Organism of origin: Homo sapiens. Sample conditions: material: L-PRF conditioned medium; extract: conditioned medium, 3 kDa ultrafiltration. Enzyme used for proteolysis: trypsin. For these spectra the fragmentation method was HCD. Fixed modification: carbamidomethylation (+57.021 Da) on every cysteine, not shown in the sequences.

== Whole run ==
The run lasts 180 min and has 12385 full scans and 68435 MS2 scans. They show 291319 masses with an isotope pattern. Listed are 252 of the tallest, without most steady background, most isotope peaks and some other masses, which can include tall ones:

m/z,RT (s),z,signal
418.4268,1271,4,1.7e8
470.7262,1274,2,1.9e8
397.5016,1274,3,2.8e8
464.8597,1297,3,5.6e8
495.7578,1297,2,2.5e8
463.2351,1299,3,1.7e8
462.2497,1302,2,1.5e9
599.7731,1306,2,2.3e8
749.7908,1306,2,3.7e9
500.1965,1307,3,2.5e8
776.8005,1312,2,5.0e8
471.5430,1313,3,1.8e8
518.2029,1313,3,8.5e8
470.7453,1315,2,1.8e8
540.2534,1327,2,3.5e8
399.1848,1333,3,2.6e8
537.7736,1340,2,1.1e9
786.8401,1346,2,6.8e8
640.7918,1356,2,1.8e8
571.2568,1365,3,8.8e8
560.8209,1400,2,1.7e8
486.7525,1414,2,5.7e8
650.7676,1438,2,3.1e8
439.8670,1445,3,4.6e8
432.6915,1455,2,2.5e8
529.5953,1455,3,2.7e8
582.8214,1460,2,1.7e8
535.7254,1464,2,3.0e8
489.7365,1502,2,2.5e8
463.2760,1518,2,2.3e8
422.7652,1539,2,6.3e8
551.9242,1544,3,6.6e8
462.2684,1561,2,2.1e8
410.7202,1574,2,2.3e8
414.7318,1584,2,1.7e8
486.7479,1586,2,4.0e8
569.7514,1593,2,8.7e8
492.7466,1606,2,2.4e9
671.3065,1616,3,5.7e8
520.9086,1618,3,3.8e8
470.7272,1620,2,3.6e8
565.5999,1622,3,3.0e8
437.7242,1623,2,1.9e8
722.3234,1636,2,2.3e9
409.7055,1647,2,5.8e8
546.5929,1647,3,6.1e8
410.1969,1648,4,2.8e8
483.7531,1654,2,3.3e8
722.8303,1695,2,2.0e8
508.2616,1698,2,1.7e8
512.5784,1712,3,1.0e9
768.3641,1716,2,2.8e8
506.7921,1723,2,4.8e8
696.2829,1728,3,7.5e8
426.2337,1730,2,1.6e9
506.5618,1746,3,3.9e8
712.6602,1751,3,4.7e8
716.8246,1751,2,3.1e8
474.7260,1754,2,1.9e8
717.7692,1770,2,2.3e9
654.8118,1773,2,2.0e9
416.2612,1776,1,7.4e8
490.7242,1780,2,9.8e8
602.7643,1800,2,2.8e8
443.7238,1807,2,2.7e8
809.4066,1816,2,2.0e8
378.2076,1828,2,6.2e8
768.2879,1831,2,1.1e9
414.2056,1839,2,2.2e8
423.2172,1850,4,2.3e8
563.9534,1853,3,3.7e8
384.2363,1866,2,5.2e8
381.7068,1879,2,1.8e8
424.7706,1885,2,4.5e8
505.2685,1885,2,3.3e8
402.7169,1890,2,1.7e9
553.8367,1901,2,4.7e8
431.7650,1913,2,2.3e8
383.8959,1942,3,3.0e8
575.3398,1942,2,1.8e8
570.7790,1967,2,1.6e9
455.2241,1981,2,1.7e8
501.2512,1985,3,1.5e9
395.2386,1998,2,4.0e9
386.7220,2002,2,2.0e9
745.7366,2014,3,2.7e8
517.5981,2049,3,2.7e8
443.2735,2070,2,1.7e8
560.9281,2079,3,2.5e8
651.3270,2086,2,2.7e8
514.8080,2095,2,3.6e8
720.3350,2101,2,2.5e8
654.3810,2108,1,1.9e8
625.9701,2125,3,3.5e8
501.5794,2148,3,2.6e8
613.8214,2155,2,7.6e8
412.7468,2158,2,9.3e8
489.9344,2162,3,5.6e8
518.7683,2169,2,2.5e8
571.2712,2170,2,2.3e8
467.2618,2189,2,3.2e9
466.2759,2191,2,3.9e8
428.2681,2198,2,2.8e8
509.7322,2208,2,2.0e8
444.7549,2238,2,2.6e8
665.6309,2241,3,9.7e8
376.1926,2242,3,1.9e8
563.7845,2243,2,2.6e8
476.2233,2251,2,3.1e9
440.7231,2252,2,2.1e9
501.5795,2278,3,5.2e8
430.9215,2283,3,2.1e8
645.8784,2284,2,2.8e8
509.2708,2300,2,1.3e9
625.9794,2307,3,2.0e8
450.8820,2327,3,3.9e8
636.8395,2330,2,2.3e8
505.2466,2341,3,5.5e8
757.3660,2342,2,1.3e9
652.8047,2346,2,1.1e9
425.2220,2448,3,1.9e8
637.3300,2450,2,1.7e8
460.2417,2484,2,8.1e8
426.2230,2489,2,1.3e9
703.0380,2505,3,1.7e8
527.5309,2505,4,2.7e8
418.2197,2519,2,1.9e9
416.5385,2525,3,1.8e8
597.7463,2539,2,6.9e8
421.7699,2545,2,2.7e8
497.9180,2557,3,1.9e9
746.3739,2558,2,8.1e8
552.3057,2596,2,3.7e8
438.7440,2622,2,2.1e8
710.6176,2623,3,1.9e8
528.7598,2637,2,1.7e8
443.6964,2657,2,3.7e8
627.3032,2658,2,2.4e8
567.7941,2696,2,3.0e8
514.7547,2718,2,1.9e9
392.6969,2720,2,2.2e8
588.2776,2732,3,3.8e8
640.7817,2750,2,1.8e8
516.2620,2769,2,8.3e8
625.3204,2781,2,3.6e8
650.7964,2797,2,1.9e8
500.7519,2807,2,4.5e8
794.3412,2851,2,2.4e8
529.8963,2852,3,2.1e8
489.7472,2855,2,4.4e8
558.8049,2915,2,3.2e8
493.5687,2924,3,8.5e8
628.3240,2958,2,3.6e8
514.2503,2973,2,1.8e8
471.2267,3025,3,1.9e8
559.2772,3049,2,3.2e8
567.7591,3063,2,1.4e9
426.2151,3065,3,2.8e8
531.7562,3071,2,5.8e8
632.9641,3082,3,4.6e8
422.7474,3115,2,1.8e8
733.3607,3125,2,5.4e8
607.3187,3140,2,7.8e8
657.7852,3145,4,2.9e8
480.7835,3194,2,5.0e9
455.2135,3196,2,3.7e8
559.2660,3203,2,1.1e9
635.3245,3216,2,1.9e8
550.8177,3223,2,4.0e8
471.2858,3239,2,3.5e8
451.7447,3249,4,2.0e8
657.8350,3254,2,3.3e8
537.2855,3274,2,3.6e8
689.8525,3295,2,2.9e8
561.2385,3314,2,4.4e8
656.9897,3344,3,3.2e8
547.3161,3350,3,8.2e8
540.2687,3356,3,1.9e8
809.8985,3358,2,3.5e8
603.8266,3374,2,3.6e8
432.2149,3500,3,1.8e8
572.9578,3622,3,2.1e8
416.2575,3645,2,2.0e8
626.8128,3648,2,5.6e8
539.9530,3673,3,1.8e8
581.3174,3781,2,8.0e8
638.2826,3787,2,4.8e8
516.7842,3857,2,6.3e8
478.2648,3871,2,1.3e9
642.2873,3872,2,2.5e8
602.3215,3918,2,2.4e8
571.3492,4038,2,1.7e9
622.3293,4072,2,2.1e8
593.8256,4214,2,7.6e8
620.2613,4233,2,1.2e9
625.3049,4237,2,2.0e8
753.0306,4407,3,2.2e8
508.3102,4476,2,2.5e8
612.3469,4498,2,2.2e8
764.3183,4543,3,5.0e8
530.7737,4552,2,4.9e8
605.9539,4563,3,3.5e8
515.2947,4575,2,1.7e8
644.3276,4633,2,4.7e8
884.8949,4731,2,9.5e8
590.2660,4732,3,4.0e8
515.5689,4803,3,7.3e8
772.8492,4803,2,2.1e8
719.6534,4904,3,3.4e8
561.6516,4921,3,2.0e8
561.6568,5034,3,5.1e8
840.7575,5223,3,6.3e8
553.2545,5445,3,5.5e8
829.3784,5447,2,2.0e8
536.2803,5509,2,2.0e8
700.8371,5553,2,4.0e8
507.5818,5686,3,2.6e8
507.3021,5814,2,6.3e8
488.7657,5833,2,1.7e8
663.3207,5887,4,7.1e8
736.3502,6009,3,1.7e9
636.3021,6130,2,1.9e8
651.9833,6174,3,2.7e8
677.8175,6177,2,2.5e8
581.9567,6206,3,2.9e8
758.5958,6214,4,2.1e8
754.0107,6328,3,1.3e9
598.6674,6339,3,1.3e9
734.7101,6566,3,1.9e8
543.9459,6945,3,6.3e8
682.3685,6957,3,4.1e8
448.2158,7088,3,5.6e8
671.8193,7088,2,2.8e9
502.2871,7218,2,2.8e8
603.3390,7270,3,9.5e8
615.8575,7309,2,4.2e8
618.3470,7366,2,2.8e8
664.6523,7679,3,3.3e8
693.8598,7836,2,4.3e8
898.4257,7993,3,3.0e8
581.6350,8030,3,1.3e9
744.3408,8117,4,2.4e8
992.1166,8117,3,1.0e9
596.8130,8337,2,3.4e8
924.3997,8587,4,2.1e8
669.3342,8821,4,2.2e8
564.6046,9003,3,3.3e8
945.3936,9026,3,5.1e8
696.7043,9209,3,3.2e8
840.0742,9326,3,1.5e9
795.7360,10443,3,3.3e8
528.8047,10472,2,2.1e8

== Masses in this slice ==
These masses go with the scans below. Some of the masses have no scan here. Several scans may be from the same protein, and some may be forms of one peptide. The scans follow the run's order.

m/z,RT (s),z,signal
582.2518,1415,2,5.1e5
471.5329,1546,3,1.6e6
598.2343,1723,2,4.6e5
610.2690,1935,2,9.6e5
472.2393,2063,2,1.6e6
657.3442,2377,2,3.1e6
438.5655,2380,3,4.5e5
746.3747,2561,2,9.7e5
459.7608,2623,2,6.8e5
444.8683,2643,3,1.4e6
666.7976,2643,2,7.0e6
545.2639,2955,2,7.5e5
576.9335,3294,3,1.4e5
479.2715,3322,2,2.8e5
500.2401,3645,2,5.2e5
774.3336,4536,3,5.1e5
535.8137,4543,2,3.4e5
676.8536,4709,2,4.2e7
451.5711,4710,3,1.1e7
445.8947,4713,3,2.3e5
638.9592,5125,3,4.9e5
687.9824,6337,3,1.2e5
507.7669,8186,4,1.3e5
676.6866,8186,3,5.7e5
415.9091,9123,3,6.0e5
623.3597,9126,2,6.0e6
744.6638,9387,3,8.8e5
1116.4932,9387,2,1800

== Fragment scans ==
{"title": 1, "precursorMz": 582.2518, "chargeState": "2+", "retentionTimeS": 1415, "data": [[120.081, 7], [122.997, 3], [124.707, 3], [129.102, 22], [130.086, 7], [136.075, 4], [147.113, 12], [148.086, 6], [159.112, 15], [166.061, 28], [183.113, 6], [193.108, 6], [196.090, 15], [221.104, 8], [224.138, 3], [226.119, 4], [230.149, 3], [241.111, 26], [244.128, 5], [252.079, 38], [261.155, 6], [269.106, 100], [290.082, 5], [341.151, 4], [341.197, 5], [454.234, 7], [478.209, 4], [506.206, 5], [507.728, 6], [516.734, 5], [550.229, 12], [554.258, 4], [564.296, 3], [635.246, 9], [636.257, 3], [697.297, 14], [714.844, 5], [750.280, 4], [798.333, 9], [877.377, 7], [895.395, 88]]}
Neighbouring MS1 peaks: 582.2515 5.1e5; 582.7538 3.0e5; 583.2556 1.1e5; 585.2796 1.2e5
Annotated peaks: {"147.11": "y(1)", "261.16": "y(2)", "550.23": "y(4)", "697.30": "y(5)", "895.40": "y(7)", "516.73": "y(8)^2+", "269.11": "b(2)", "129.10": "y(1)-H2O", "130.09": "y(1)-NH3", "244.13": "y(2)-NH3", "507.73": "y(8)-H2O^2+", "241.11": "a(2)", "290.08": "CE internal", "506.21": "PTFC internal", "635.25": "PTFCE internal", "120.08": "F immonium"}
Likeliest peptide: MHPTFCENK
Certainty: 0.99

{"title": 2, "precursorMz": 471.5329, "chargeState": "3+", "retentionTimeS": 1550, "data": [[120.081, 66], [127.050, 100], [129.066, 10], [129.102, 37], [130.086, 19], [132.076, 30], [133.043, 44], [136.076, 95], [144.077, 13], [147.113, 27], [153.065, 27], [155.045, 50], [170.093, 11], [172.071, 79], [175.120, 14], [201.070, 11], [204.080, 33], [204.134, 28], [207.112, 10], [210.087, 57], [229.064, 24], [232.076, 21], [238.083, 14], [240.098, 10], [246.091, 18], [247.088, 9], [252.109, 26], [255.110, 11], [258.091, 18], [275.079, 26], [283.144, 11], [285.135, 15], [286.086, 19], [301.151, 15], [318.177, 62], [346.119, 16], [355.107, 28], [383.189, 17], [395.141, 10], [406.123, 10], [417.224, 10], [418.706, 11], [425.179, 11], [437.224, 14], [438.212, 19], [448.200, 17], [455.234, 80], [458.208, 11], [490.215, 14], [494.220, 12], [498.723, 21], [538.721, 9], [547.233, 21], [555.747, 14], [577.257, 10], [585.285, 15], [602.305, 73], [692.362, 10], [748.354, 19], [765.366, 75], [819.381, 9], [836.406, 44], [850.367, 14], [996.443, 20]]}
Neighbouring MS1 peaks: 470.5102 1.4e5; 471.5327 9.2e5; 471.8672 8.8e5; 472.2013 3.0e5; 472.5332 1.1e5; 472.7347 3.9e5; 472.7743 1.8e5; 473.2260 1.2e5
Annotated peaks: {"147.11": "y(1)", "204.13": "y(2)", "318.18": "y(3)", "455.23": "y(4)", "602.31": "y(5)", "765.37": "y(6)", "383.19": "y(6)^2+", "836.41": "y(7)", "418.71": "y(7)^2+", "996.44": "y(8)", "498.72": "y(8)^2+", "555.75": "y(9)^2+", "172.07": "b(2)", "129.10": "y(1)-H2O", "130.09": "y(1)-NH3", "301.15": "y(3)-NH3", "437.22": "y(4)-H2O", "438.21": "y(4)-NH3", "585.29": "y(5)-NH3", "819.38": "y(7)-NH3", "490.22": "y(8)-NH3^2+", "547.23": "y(9)-NH3^2+", "155.05": "b(2)-NH3", "286.09": "b(3)-NH3", "144.08": "a(2)", "204.08": "CA-CO internal", "232.08": "CA internal", "246.09": "NM internal", "247.09": "NC-CO internal", "252.11": "HN internal", "275.08": "NC internal", "285.14": "FH internal", "346.12": "NCA internal", "395.14": "CAY internal", "406.12": "MNC internal", "448.20": "YFH internal", "120.08": "F immonium", "133.04": "C(cam) immonium", "136.08": "Y immonium"}
Likeliest peptide: GNMNCAYFHNGK
Certainty: 0.99

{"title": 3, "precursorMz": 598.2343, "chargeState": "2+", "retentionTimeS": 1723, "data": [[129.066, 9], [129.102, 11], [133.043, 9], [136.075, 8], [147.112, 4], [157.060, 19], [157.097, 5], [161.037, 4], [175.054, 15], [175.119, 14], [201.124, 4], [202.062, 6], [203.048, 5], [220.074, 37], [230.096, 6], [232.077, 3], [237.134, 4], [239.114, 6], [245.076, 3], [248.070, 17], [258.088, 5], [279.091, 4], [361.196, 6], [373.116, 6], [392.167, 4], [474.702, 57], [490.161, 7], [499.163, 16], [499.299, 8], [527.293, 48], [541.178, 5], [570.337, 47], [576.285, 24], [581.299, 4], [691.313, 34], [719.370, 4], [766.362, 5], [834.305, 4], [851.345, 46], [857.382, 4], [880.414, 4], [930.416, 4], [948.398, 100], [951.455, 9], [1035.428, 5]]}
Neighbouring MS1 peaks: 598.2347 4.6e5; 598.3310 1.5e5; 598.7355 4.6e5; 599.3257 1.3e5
Annotated peaks: {"175.12": "y(1)", "361.20": "y(2)", "576.29": "y(4)", "691.31": "y(5)", "851.35": "y(6)", "948.40": "y(7)", "474.70": "y(7)^2+", "1035.43": "y(8)", "248.07": "b(2)", "834.31": "y(6)-NH3", "133.04": "a(1)", "220.07": "a(2)", "230.10": "PC-CO internal", "258.09": "PC internal", "373.12": "PCD internal"}
Likeliest peptide: CSPCDTNWR
Certainty: 0.99

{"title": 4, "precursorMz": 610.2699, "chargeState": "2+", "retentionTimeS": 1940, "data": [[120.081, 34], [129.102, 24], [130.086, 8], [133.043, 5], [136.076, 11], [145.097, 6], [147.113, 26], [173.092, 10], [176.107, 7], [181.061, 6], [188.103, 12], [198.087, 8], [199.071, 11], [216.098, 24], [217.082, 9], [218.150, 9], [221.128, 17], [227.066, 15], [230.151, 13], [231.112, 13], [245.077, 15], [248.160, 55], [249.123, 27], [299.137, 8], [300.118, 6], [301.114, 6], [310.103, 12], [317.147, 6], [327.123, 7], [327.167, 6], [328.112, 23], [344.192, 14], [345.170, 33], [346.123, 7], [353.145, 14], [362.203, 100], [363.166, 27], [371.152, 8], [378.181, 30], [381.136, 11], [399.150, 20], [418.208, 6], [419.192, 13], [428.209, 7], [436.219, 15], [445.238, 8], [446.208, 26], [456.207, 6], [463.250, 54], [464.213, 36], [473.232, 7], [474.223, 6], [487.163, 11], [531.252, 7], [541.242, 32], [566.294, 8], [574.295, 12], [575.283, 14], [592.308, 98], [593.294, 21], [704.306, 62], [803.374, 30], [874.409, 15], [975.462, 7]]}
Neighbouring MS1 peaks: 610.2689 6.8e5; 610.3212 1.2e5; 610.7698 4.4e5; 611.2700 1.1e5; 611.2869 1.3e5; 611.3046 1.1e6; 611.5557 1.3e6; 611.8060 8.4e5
Annotated peaks: {"147.11": "y(1)", "218.15": "y(2)", "378.18": "y(3)", "541.24": "y(4)", "704.31": "y(5)", "803.37": "y(6)", "874.41": "y(7)", "975.46": "y(8)", "245.08": "b(2)", "346.12": "b(3)", "129.10": "y(1)-H2O", "130.09": "y(1)-NH3", "227.07": "b(2)-H2O", "328.11": "b(3)-H2O", "399.15": "b(4)-H2O", "217.08": "a(2)", "487.16": "YYC internal", "133.04": "C(cam) immonium", "136.08": "Y immonium"}
Likeliest peptide: EDTAVYYCAK
Certainty: 0.99

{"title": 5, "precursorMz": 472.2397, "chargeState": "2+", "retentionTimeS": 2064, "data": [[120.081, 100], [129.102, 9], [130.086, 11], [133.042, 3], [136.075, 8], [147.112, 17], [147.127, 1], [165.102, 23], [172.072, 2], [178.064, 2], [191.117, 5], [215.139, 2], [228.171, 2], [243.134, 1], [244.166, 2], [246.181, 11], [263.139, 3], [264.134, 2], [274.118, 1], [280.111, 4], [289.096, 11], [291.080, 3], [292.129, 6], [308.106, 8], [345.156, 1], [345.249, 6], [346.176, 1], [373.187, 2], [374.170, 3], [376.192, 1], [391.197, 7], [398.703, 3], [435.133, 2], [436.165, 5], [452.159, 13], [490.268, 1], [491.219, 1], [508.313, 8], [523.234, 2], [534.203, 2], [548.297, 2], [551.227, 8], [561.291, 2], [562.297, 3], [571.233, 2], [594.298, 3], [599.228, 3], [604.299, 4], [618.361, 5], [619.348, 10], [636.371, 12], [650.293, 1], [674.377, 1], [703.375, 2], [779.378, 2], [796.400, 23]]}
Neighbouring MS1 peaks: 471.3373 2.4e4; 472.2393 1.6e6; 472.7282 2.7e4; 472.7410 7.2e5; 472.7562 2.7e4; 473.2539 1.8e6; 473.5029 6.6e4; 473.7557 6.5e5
Annotated peaks: {"147.11": "y(1)", "246.18": "y(2)", "345.25": "y(3)", "508.31": "y(4)", "636.37": "y(5)", "796.40": "y(6)", "398.70": "y(6)^2+", "308.11": "b(2)", "436.17": "b(3)", "599.23": "b(4)", "129.10": "y(1)-H2O", "130.09": "y(1)-NH3", "228.17": "y(2)-H2O", "619.35": "y(5)-NH3", "779.38": "y(6)-NH3", "280.11": "a(2)", "571.23": "a(4)", "263.14": "YV internal", "264.13": "QY-CO internal", "289.10": "CQ internal", "292.13": "QY internal", "391.20": "QYV internal", "452.16": "CQY internal", "490.27": "QYVV internal", "551.23": "CQYV internal", "120.08": "F immonium", "133.04": "C(cam) immonium", "136.08": "Y immonium"}
Likeliest peptide: FCQYVVK
Certainty: 0.99

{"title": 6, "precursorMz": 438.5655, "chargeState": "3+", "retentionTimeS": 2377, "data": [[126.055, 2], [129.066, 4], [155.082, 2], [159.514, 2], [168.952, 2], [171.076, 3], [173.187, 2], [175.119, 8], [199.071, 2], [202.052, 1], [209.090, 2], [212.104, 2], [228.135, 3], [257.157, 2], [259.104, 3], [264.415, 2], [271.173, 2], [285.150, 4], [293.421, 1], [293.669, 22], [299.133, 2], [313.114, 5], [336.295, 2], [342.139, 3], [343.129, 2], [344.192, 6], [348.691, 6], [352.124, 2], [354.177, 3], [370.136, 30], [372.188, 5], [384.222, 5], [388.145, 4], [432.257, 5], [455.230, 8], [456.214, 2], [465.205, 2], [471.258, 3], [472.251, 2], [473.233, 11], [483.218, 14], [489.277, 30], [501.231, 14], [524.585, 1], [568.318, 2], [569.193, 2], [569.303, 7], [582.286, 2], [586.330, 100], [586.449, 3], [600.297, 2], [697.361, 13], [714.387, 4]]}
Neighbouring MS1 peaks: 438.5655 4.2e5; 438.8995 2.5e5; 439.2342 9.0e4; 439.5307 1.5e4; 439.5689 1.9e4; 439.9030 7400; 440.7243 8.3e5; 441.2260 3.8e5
Annotated peaks: {"175.12": "y(1)", "432.26": "y(4)", "489.28": "y(5)", "586.33": "y(6)", "293.67": "y(6)^2+", "714.39": "y(7)", "388.15": "b(5)", "501.23": "b(6)", "600.30": "b(7)", "271.17": "y(2)-NH3", "472.25": "y(5)-NH3", "568.32": "y(6)-H2O", "569.30": "y(6)-NH3", "697.36": "y(7)-NH3", "348.69": "y(7)-H2O^2+", "199.07": "b(2)-H2O", "313.11": "b(4)-H2O", "370.14": "b(5)-H2O", "483.22": "b(6)-H2O", "582.29": "b(7)-H2O", "473.23": "a(6)", "155.08": "PG internal", "212.10": "PGG internal", "228.14": "VQ internal", "259.10": "SGGG internal", "299.13": "PGGS internal"}
Likeliest peptide: ESGGGLVQPGGSLR
Certainty: 0.99

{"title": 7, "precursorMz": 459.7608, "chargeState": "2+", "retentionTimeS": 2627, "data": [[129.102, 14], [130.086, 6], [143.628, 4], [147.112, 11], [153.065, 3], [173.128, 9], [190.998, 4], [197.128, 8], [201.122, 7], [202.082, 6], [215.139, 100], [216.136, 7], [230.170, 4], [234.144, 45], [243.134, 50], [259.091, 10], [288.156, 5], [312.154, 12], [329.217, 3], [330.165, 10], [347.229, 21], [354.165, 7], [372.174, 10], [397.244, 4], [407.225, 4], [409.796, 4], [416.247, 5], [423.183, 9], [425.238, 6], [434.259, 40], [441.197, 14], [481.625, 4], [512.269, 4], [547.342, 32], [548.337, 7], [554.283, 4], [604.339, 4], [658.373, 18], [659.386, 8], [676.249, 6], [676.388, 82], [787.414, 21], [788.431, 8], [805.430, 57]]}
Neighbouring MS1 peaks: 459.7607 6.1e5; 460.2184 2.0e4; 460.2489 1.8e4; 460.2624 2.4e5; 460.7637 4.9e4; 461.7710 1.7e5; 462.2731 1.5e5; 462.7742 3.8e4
Annotated peaks: {"147.11": "y(1)", "234.14": "y(2)", "347.23": "y(3)", "434.26": "y(4)", "547.34": "y(5)", "676.39": "y(6)", "805.43": "y(7)", "243.13": "b(2)", "372.17": "b(3)", "129.10": "y(1)-H2O", "130.09": "y(1)-NH3", "216.14": "y(2)-H2O", "329.22": "y(3)-H2O", "416.25": "y(4)-H2O", "658.37": "y(6)-H2O", "787.41": "y(7)-H2O", "354.17": "b(3)-H2O", "554.28": "b(5)-H2O", "215.14": "a(2)", "173.13": "LS-CO internal", "201.12": "LS internal", "259.09": "EE internal", "288.16": "SLS internal", "312.15": "ELS-H2O internal", "330.17": "ELS internal"}
Likeliest peptide: LEELSLSK
Certainty: 0.99

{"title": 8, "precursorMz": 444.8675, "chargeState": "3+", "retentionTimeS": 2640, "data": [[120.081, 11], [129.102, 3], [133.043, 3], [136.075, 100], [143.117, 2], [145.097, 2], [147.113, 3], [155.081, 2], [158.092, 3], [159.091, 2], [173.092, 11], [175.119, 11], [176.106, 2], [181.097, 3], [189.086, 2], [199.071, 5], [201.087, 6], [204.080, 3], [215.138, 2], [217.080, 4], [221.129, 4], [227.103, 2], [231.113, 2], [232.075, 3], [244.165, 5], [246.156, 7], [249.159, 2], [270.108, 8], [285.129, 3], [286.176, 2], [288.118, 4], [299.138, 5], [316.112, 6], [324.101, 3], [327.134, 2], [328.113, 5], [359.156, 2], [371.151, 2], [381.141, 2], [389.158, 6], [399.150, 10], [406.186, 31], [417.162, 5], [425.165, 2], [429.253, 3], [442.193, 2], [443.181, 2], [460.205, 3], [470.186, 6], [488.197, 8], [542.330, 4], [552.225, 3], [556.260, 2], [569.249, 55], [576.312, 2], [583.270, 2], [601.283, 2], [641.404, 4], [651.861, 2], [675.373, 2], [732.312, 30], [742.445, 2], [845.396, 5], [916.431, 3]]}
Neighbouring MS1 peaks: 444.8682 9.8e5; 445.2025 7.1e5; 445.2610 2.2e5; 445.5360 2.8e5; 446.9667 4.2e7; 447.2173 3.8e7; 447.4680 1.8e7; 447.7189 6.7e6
Annotated peaks: {"175.12": "y(1)", "246.16": "y(2)", "406.19": "y(3)", "569.25": "y(4)", "285.13": "y(4)^2+", "732.31": "y(5)", "845.40": "y(6)", "916.43": "y(7)", "201.09": "b(2)", "316.11": "b(3)", "417.16": "b(4)", "488.20": "b(5)", "601.28": "b(6)", "158.09": "y(1)-NH3", "389.16": "y(3)-NH3", "552.23": "y(4)-NH3", "399.15": "b(4)-H2O", "470.19": "b(5)-H2O", "583.27": "b(6)-H2O", "173.09": "a(2)", "288.12": "a(3)", "460.21": "a(5)", "189.09": "DT-CO internal", "199.07": "DT-H2O internal", "204.08": "CA-CO internal", "217.08": "DT internal", "232.08": "CA internal", "286.18": "TAI internal", "299.14": "YY-CO internal", "324.10": "YC internal", "327.13": "YY internal", "133.04": "C(cam) immonium", "136.08": "Y immonium"}
Likeliest peptide: AEDTAIYYCAR
Certainty: 0.99

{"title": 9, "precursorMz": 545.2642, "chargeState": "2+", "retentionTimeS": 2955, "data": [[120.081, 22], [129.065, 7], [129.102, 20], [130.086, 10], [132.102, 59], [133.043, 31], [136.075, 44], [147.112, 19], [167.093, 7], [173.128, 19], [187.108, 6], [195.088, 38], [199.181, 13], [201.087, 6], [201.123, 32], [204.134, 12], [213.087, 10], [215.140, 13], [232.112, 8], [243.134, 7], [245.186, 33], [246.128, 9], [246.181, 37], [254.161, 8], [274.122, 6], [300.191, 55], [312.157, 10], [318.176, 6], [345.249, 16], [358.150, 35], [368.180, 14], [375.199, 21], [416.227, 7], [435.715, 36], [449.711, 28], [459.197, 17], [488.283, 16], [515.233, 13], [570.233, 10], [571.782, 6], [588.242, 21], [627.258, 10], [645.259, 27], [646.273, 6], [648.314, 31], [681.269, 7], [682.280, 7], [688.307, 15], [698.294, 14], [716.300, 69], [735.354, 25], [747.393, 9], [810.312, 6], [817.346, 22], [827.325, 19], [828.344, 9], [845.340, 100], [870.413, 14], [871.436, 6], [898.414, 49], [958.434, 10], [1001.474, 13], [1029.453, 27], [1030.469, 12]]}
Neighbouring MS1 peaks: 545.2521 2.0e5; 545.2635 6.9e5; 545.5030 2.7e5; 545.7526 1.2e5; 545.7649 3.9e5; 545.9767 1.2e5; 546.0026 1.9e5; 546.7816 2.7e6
Annotated peaks: {"132.10": "y(1)", "245.19": "y(2)", "195.09": "b(2)", "358.15": "b(3)", "459.20": "b(4)", "588.24": "b(5)", "645.26": "b(6)", "716.30": "b(7)", "845.34": "b(8)", "958.43": "b(9)", "570.23": "b(5)-H2O", "627.26": "b(6)-H2O", "698.29": "b(7)-H2O", "827.33": "b(8)-H2O", "167.09": "a(2)", "688.31": "a(7)", "817.35": "a(8)", "136.08": "Y immonium"}
Likeliest peptide: GHYTEGAELI
Certainty: 0.99

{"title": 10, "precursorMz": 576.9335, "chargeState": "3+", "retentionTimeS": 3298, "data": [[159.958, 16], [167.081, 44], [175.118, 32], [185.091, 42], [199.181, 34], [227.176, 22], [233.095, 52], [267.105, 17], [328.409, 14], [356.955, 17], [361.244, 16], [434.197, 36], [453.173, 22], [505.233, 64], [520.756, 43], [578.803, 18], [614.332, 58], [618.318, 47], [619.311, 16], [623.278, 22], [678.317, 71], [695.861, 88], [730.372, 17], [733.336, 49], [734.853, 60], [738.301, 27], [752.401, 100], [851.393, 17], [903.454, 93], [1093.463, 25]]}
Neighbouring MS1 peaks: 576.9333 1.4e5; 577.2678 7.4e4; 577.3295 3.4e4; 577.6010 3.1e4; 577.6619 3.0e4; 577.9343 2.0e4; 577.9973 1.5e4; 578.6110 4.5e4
Annotated peaks: {"175.12": "y(1)", "434.20": "y(4)", "505.23": "y(5)", "618.32": "y(6)", "733.34": "y(7)", "903.45": "y(9)", "520.76": "y(10)^2+", "678.32": "y(13)^2+", "734.85": "y(14)^2+", "1093.46": "b(10)-H2O", "233.10": "a(2)", "267.11": "EH internal", "453.17": "GEEH internal"}
Likeliest peptide: EMIGEEHGIDLAGSDR
Certainty: 0.99

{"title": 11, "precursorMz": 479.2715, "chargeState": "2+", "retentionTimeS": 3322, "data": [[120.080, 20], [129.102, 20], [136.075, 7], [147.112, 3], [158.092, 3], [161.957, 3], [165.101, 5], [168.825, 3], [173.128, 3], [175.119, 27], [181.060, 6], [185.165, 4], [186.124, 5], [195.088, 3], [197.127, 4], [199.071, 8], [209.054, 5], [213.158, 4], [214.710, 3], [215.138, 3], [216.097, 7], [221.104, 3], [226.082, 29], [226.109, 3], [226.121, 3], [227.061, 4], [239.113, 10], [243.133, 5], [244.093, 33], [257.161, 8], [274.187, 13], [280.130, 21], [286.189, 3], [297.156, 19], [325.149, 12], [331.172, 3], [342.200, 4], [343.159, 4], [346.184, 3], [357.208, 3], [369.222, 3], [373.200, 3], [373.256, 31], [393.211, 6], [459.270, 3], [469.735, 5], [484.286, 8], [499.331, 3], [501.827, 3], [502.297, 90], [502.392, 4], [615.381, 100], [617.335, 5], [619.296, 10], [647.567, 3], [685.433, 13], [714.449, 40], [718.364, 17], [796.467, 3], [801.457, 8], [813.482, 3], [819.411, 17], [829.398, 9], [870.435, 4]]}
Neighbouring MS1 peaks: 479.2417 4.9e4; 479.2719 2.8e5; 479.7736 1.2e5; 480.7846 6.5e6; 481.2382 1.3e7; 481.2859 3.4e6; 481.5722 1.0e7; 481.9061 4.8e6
Annotated peaks: {"175.12": "y(1)", "274.19": "y(2)", "373.26": "y(3)", "502.30": "y(4)", "615.38": "y(5)", "714.45": "y(6)", "244.09": "b(2)", "343.16": "b(3)", "158.09": "y(1)-NH3", "257.16": "y(2)-NH3", "484.29": "y(4)-H2O", "226.08": "b(2)-H2O", "325.15": "b(3)-H2O", "216.10": "a(2)", "185.17": "VL-CO internal", "213.16": "VL internal", "215.14": "LE-CO internal", "243.13": "LE internal", "342.20": "VLE internal"}
Likeliest peptide: ENVLEVVR
Certainty: 0.99

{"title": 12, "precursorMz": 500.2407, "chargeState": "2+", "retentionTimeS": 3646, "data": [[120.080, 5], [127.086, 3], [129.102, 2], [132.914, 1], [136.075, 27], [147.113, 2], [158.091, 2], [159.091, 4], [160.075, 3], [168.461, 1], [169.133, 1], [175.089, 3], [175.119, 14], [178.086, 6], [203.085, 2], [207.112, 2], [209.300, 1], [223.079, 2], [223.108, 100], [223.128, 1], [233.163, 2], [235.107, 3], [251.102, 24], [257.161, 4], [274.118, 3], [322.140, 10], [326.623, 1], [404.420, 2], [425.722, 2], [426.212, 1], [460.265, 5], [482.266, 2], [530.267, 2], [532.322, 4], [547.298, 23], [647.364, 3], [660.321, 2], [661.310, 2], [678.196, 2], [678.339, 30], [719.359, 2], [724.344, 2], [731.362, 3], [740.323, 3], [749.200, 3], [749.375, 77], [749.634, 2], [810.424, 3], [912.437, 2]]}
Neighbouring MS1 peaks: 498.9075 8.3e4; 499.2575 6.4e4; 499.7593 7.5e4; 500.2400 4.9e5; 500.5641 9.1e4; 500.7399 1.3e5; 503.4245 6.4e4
Annotated peaks: {"175.12": "y(1)", "460.27": "y(3)", "547.30": "y(4)", "678.34": "y(5)", "749.38": "y(6)", "912.44": "y(7)", "251.10": "b(2)", "322.14": "b(3)", "158.09": "y(1)-NH3", "257.16": "y(2)-NH3", "530.27": "y(4)-NH3", "661.31": "y(5)-NH3", "731.36": "y(6)-H2O", "223.11": "a(2)", "175.09": "AM-CO internal", "203.09": "AM internal", "207.11": "YA-CO internal", "235.11": "YA internal", "274.12": "SW internal", "136.08": "Y immonium", "159.09": "W immonium"}
Likeliest peptide: SYAMSWVR
Certainty: 0.99

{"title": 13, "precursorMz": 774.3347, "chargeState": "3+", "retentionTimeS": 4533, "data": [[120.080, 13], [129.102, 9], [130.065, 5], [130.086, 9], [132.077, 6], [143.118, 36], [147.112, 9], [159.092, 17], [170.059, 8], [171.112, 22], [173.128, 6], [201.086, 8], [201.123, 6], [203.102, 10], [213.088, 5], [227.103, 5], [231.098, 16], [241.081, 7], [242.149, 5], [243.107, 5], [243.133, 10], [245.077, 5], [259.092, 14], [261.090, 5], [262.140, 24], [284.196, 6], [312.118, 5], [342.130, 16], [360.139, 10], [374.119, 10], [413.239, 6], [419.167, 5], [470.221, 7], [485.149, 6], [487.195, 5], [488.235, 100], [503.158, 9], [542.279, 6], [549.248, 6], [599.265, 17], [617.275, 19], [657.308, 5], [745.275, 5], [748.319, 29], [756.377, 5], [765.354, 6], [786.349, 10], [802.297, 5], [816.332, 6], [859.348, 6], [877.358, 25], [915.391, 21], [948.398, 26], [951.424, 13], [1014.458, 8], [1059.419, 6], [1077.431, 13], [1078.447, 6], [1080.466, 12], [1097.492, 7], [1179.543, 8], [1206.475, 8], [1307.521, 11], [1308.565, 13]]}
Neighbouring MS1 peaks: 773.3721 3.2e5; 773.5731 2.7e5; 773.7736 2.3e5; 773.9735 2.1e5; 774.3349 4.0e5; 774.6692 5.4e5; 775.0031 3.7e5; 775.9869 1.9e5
Annotated peaks: {"147.11": "y(1)", "262.14": "y(2)", "488.24": "y(4)", "617.28": "y(5)", "748.32": "y(6)", "877.36": "y(7)", "948.40": "y(8)", "1077.43": "y(9)", "1206.48": "y(10)", "1307.52": "y(11)", "171.11": "b(2)", "284.20": "b(3)", "413.24": "b(4)", "542.28": "b(5)", "657.31": "b(6)", "786.35": "b(7)", "915.39": "b(8)", "1014.46": "b(9)", "129.10": "y(1)-H2O", "130.09": "y(1)-NH3", "470.22": "y(4)-H2O", "599.27": "y(5)-H2O", "859.35": "y(7)-H2O", "1059.42": "y(9)-H2O", "1097.49": "b(10)-H2O", "143.12": "a(2)", "173.13": "VT-CO internal", "201.09": "EA internal", "201.12": "VT internal", "203.10": "TE-CO internal", "213.09": "TE-H2O internal", "227.10": "EP internal", "231.10": "TE internal", "241.08": "EE-H2O internal", "243.13": "LE internal", "245.08": "ED internal", "259.09": "EE internal", "261.09": "EM internal", "342.13": "PED internal", "360.14": "TEE internal", "374.12": "EED internal", "503.16": "EEDE internal"}
Likeliest peptide: AVLEEDEEVTEEAEMEPEDK
Certainty: 0.99

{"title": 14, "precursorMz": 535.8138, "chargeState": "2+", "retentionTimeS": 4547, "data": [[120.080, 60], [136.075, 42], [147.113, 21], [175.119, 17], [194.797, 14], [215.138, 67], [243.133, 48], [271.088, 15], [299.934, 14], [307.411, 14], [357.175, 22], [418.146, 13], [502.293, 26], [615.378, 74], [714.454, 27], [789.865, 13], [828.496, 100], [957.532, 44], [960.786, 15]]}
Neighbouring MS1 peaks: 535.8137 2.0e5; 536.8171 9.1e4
Compared with scan 11, this peptide measures about 113.08 Da heavier. Shared peaks include scan 11's y(1), y(4), y(5) and y(6). Shifted by that mass: that scan's b(2) to 357.18 (b(3) here).
Annotated peaks: {"175.12": "y(1)", "502.29": "y(4)", "615.38": "y(5)", "714.45": "y(6)", "828.50": "y(7)", "957.53": "y(8)", "243.13": "b(2)", "357.18": "b(3)", "215.14": "a(2)"}
Likeliest peptide: IENVLEVVR
Certainty: 0.99

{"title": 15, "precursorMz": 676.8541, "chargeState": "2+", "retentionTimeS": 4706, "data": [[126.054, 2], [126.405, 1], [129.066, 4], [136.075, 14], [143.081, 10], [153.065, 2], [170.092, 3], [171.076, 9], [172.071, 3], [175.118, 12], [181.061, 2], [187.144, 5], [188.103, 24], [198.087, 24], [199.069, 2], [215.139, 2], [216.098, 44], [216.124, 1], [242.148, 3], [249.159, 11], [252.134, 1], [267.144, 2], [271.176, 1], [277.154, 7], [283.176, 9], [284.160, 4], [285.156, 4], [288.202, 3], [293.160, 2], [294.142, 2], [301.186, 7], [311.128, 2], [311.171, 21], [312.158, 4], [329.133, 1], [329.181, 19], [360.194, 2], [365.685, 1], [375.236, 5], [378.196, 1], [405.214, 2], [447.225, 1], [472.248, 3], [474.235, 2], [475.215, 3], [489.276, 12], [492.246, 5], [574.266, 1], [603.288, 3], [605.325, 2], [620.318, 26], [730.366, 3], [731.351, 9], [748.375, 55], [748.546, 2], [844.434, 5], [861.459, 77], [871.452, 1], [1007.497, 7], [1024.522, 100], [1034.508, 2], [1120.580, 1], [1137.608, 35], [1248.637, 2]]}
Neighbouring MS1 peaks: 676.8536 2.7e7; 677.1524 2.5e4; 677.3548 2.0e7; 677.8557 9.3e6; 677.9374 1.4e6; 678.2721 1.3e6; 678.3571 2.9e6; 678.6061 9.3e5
Annotated peaks: {"175.12": "y(1)", "288.20": "y(2)", "375.24": "y(3)", "489.28": "y(4)", "620.32": "y(5)", "748.38": "y(6)", "861.46": "y(7)", "1024.52": "y(8)", "1137.61": "y(9)", "216.10": "b(2)", "329.18": "b(3)", "492.25": "b(4)", "605.33": "b(5)", "271.18": "y(2)-NH3", "472.25": "y(4)-NH3", "603.29": "y(5)-NH3", "730.37": "y(6)-H2O", "731.35": "y(6)-NH3", "365.69": "y(6)-H2O^2+", "844.43": "y(7)-NH3", "1007.50": "y(8)-NH3", "1120.58": "y(9)-NH3", "198.09": "b(2)-H2O", "199.07": "b(2)-NH3", "311.17": "b(3)-H2O", "312.16": "b(3)-NH3", "474.24": "b(4)-H2O", "475.22": "b(4)-NH3", "188.10": "a(2)", "301.19": "a(3)", "187.14": "TL-CO internal", "215.14": "TL internal", "242.15": "LQ internal", "249.16": "LY-CO internal", "277.15": "LY internal", "405.21": "YLQ internal", "136.08": "Y immonium"}
Likeliest peptide: NTLYLQMNSLR
Certainty: 0.99

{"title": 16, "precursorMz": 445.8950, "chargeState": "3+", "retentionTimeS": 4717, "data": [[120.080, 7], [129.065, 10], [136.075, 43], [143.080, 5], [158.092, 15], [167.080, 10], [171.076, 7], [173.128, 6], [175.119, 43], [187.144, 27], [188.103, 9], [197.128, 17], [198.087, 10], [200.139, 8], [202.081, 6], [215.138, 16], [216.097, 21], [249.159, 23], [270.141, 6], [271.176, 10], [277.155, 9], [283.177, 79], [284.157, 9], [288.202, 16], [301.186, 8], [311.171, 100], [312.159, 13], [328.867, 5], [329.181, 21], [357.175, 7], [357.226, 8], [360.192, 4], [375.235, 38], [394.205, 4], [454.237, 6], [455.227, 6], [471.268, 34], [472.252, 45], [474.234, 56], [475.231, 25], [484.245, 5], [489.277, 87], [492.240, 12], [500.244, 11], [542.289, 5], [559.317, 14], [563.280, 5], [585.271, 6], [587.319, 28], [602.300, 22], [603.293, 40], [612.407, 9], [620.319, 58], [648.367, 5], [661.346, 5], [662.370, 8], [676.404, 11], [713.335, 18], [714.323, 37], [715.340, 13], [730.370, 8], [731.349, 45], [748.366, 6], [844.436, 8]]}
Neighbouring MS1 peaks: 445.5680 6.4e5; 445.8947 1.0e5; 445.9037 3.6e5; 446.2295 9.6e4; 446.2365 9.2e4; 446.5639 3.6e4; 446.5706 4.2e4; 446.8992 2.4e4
Compared with scan 15, the neutral mass is about 17.03 Da lighter. Recurring here: scan 15's b(2), b(3), b(4), y(1), y(2), y(3), y(4) and y(5). Moved by the same mass: that scan's y(6) to 731.35, y(7) to 844.44.
Annotated peaks: {"175.12": "y(1)", "288.20": "y(2)", "375.24": "y(3)", "489.28": "y(4)", "620.32": "y(5)", "731.35": "y(6)", "844.44": "y(7)", "216.10": "b(2)", "329.18": "b(3)", "492.24": "b(4)", "158.09": "y(1)-NH3", "271.18": "y(2)-NH3", "357.23": "y(3)-H2O", "471.27": "y(4)-H2O", "472.25": "y(4)-NH3", "603.29": "y(5)-NH3", "713.34": "y(6)-H2O", "714.32": "y(6)-NH3", "357.18": "y(6)-H2O^2+", "198.09": "b(2)-H2O", "311.17": "b(3)-H2O", "312.16": "b(3)-NH3", "474.23": "b(4)-H2O", "587.32": "b(5)-H2O", "188.10": "a(2)", "301.19": "a(3)", "187.14": "TL-CO internal", "197.13": "TL-H2O internal", "202.08": "NS internal", "215.14": "TL internal", "249.16": "LY-CO internal", "277.16": "LY internal", "136.08": "Y immonium"}
Likeliest peptide: NTLYLQ[-17.0265]MNSLR
Certainty: 0.50
Could also be: NTLYLQMN[-17.0265]SLR, 0.20
The doubt is over which residue is modified.

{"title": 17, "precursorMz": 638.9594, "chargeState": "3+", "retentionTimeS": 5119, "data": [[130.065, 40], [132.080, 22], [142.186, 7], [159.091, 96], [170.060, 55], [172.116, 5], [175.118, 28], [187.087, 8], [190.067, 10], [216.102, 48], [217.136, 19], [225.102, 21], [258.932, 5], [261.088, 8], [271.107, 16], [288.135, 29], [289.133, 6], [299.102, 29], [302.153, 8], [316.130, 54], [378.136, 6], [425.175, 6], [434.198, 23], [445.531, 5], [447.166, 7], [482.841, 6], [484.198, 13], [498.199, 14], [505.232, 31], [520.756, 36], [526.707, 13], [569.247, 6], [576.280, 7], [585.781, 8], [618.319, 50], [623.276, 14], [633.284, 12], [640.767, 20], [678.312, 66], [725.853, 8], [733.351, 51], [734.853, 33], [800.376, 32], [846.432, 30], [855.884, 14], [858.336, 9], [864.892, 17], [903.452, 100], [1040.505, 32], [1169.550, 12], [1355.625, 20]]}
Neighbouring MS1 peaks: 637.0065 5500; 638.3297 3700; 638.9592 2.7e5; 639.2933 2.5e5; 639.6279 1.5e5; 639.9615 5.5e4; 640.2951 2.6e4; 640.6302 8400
Against scan 10, the neutral mass is about 186.08 Da heavier. Shared peaks include scan 10's y(4), y(5), y(6), y(7), y(9), y(10)^2+, y(13)^2+ and y(14)^2+.
Annotated peaks: {"175.12": "y(1)", "434.20": "y(4)", "505.23": "y(5)", "618.32": "y(6)", "733.35": "y(7)", "846.43": "y(8)", "903.45": "y(9)", "1040.51": "y(10)", "520.76": "y(10)^2+", "1169.55": "y(11)", "1355.63": "y(13)", "678.31": "y(13)^2+", "734.85": "y(14)^2+", "800.38": "y(15)^2+", "864.89": "y(16)^2+", "316.13": "b(2)", "447.17": "b(3)", "576.28": "y(11)-H2O^2+", "725.85": "y(14)-H2O^2+", "855.88": "y(16)-H2O^2+", "288.14": "a(2)", "633.28": "precursor-NH3^3+", "261.09": "EM internal", "302.15": "MIG internal", "159.09": "W immonium"}
Likeliest peptide: WEMIGEEHGIDLAGSDR
Certainty: 0.99

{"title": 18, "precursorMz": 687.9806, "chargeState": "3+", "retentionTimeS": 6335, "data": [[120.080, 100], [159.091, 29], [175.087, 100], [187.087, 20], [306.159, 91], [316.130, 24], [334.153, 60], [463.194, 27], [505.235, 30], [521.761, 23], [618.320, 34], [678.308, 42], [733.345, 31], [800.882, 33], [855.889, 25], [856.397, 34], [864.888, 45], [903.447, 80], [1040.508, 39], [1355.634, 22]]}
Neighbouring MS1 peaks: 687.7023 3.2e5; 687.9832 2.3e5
Against scan 17, this peptide measures about 147.06 Da heavier. Recurring here: that scan's y(5), y(6), y(7), y(9), y(10), y(13)^2+ and y(16)^2+. Shifted by that mass: that scan's b(2) to 463.19 (b(3) here).
Annotated peaks: {"505.24": "y(5)", "618.32": "y(6)", "733.35": "y(7)", "903.45": "y(9)", "1040.51": "y(10)", "678.31": "y(13)^2+", "864.89": "y(16)^2+", "334.15": "b(2)", "463.19": "b(3)", "855.89": "y(16)-H2O^2+", "306.16": "a(2)", "316.13": "WE internal", "120.08": "F immonium", "159.09": "W immonium", "856.40": "y(16)-H2O^2+ isotope"}
Likeliest peptide: FWEMIGEEHGIDLAGSDR
Certainty: 0.90

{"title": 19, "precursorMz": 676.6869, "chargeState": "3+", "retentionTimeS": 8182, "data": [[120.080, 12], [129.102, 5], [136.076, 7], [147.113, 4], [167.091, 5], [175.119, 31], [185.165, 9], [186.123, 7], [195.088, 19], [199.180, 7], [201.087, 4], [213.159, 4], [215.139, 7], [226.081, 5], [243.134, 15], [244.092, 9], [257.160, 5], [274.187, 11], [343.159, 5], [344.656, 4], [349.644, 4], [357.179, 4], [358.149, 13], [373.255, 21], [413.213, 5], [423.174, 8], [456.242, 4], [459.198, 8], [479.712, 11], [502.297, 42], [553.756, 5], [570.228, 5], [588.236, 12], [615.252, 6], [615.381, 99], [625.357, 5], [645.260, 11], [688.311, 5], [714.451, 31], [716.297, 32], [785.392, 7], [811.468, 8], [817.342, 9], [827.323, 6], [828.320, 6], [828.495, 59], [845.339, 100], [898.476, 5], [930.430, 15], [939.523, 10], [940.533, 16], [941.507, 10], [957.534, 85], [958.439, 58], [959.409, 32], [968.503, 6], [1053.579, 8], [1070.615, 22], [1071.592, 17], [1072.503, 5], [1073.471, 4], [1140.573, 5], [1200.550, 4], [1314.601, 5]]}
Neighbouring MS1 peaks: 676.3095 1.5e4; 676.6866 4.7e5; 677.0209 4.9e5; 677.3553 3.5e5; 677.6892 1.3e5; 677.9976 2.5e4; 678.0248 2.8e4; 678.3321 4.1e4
Against scan 9, the neutral mass is about 938.53 Da heavier. Shared peaks include that scan's b(2), b(3), b(4), b(5), b(6), b(7) and b(8). Shifted by that mass: scan 9's y(1) to 1070.62 (y(9) here).
Annotated peaks: {"175.12": "y(1)", "274.19": "y(2)", "373.26": "y(3)", "502.30": "y(4)", "615.38": "y(5)", "714.45": "y(6)", "828.50": "y(7)", "957.53": "y(8)", "1070.62": "y(9)", "195.09": "b(2)", "358.15": "b(3)", "459.20": "b(4)", "588.24": "b(5)", "645.26": "b(6)", "716.30": "b(7)", "845.34": "b(8)", "423.17": "b(8)^2+", "479.71": "b(9)^2+", "1200.55": "b(11)", "1314.60": "b(12)", "257.16": "y(2)-NH3", "811.47": "y(7)-NH3", "939.52": "y(8)-H2O", "1053.58": "y(9)-NH3", "570.23": "b(5)-H2O", "349.64": "b(7)-H2O^2+", "827.32": "b(8)-H2O", "167.09": "a(2)", "817.34": "a(8)", "185.17": "VL-CO internal", "201.09": "AE internal", "213.16": "VL internal", "215.14": "EL-CO internal", "226.08": "EN-H2O internal", "243.13": "EL internal", "244.09": "EN internal", "343.16": "ENV internal", "357.18": "IEN internal", "456.24": "IENV internal", "136.08": "Y immonium", "828.32": "b(8)-H2O isotope"}
Likeliest peptide: GHYTEGAELIENVLEVVR
Certainty: 0.99

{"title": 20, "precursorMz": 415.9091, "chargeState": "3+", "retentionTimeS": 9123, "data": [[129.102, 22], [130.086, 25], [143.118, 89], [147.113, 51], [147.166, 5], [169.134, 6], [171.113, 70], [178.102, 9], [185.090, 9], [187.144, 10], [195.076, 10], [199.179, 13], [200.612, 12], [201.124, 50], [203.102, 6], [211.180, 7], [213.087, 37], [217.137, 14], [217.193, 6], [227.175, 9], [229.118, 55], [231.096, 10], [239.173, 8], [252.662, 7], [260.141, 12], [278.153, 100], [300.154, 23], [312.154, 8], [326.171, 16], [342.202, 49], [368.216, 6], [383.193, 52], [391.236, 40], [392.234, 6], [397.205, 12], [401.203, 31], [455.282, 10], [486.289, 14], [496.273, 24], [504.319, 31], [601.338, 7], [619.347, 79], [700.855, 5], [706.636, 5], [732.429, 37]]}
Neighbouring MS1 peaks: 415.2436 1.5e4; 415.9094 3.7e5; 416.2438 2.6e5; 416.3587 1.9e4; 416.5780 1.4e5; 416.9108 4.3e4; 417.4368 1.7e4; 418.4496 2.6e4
Annotated peaks: {"147.11": "y(1)", "278.15": "y(2)", "391.24": "y(3)", "504.32": "y(4)", "252.66": "y(4)^2+", "619.35": "y(5)", "732.43": "y(6)", "171.11": "b(2)", "300.15": "b(3)", "401.20": "b(4)", "129.10": "y(1)-H2O", "130.09": "y(1)-NH3", "260.14": "y(2)-H2O", "601.34": "y(5)-H2O", "383.19": "b(4)-H2O", "496.27": "b(5)-H2O", "143.12": "a(2)", "199.18": "LL-CO internal", "201.12": "VE-CO internal", "203.10": "ET-CO internal", "213.09": "ET-H2O internal", "227.18": "LL internal", "229.12": "VE internal", "231.10": "ET internal", "342.20": "LLD internal", "455.28": "LLDL internal"}
Likeliest peptide: AVETLLDLIMK
Certainty: 0.99

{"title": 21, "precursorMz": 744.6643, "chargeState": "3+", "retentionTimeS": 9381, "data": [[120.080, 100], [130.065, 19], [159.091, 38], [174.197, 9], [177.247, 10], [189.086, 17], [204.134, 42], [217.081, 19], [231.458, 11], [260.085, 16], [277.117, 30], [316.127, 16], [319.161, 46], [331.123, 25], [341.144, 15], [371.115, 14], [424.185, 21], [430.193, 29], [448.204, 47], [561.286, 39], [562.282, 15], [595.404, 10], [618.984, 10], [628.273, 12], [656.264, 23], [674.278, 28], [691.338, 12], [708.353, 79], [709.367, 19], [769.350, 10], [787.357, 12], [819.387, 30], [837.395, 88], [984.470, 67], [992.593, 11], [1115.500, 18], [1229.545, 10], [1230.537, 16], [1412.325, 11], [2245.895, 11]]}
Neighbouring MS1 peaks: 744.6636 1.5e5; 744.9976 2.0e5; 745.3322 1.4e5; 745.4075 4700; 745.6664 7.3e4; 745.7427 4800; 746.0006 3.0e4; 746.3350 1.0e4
Annotated peaks: {"204.13": "y(2)", "319.16": "y(3)", "448.20": "y(4)", "561.29": "y(5)", "708.35": "y(6)", "837.40": "y(7)", "984.47": "y(8)", "1115.50": "y(9)", "1229.55": "y(10)", "316.13": "b(2)", "674.28": "b(6)", "787.36": "b(7)", "430.19": "y(4)-H2O", "819.39": "y(7)-H2O", "656.26": "b(6)-H2O", "769.35": "b(7)-H2O", "189.09": "SE-CO internal", "217.08": "SE internal", "260.09": "DGS internal", "277.12": "FE internal", "331.12": "SEN internal", "424.19": "FEF internal", "120.08": "F immonium", "159.09": "W immonium"}
Likeliest peptide: WEDGSVISENMFEFLEDGK
Certainty: 0.99

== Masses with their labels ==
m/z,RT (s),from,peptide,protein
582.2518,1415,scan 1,MHPTFCENK,CLEC1B
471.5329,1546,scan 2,GNMNCAYFHNGK,CLEC1B
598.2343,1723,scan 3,CSPCDTNWR,CLEC1B
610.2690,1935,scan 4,EDTAVYYCAK,IGHV3-23 (or a close relative)
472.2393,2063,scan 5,FCQYVVK,CLEC1B
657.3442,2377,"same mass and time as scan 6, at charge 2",ESGGGLVQPGGSLR,IGHV3-23 (or a close relative)
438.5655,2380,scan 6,ESGGGLVQPGGSLR,IGHV3-23 (or a close relative)
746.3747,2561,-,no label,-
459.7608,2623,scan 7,LEELSLSK,LSP1
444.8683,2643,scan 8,AEDTAIYYCAR,-
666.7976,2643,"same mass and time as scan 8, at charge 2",AEDTAIYYCAR,-
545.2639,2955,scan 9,GHYTEGAELI,TUBB1
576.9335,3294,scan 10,EMIGEEHGIDLAGSDR,TUBB1
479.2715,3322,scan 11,ENVLEVVR,TUBB1
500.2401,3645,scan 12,SYAMSWVR,IGHV3-23
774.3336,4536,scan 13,AVLEEDEEVTEEAEMEPEDK,TUBB1
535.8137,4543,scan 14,IENVLEVVR,TUBB1
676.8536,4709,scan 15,NTLYLQMNSLR,IGHV3-23 (or a close relative)
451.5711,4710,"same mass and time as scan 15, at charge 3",NTLYLQMNSLR,IGHV3-23 (or a close relative)
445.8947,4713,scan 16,NTLYLQ[-17.0265]MNSLR (uncertain),"IGHV3-23 (or a close relative), if the peptide is right"
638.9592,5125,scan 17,WEMIGEEHGIDLAGSDR,TUBB1
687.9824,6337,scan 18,FWEMIGEEHGIDLAGSDR,TUBB1
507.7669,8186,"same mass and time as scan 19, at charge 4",GHYTEGAELIENVLEVVR,TUBB1
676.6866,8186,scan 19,GHYTEGAELIENVLEVVR,TUBB1
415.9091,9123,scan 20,AVETLLDLIMK,RAB27B
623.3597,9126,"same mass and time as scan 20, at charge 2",AVETLLDLIMK,RAB27B
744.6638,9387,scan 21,WEDGSVISENMFEFLEDGK,CLEC1B
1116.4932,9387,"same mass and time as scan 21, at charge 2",WEDGSVISENMFEFLEDGK,CLEC1B

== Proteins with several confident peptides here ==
- Scans 1, 2, 3, 5 and 21: 5 peptides of C-type lectin domain family 1 member B (CLEC1B, Q9P126). These scans cover residues 80-86, 99-107 and 172-211 of its 229 residues.
- Scans 4, 6, 12 and 15: 4 peptides of Immunoglobulin heavy variable 3-23 (IGHV3-23, P01764). These scans cover residues 25-38, 50-57, 96-106 and 108-117 of its 117 residues. 3 of the peptides could also come from a close relative. Scan 16 may belong here too.
- Scans 9, 10, 11, 13, 14, 17, 18 and 19: 8 peptides of Tubulin beta-1 chain (TUBB1, Q9H4B7). These scans cover residues 20-37, 104-121 and 430-449 of its 451 residues.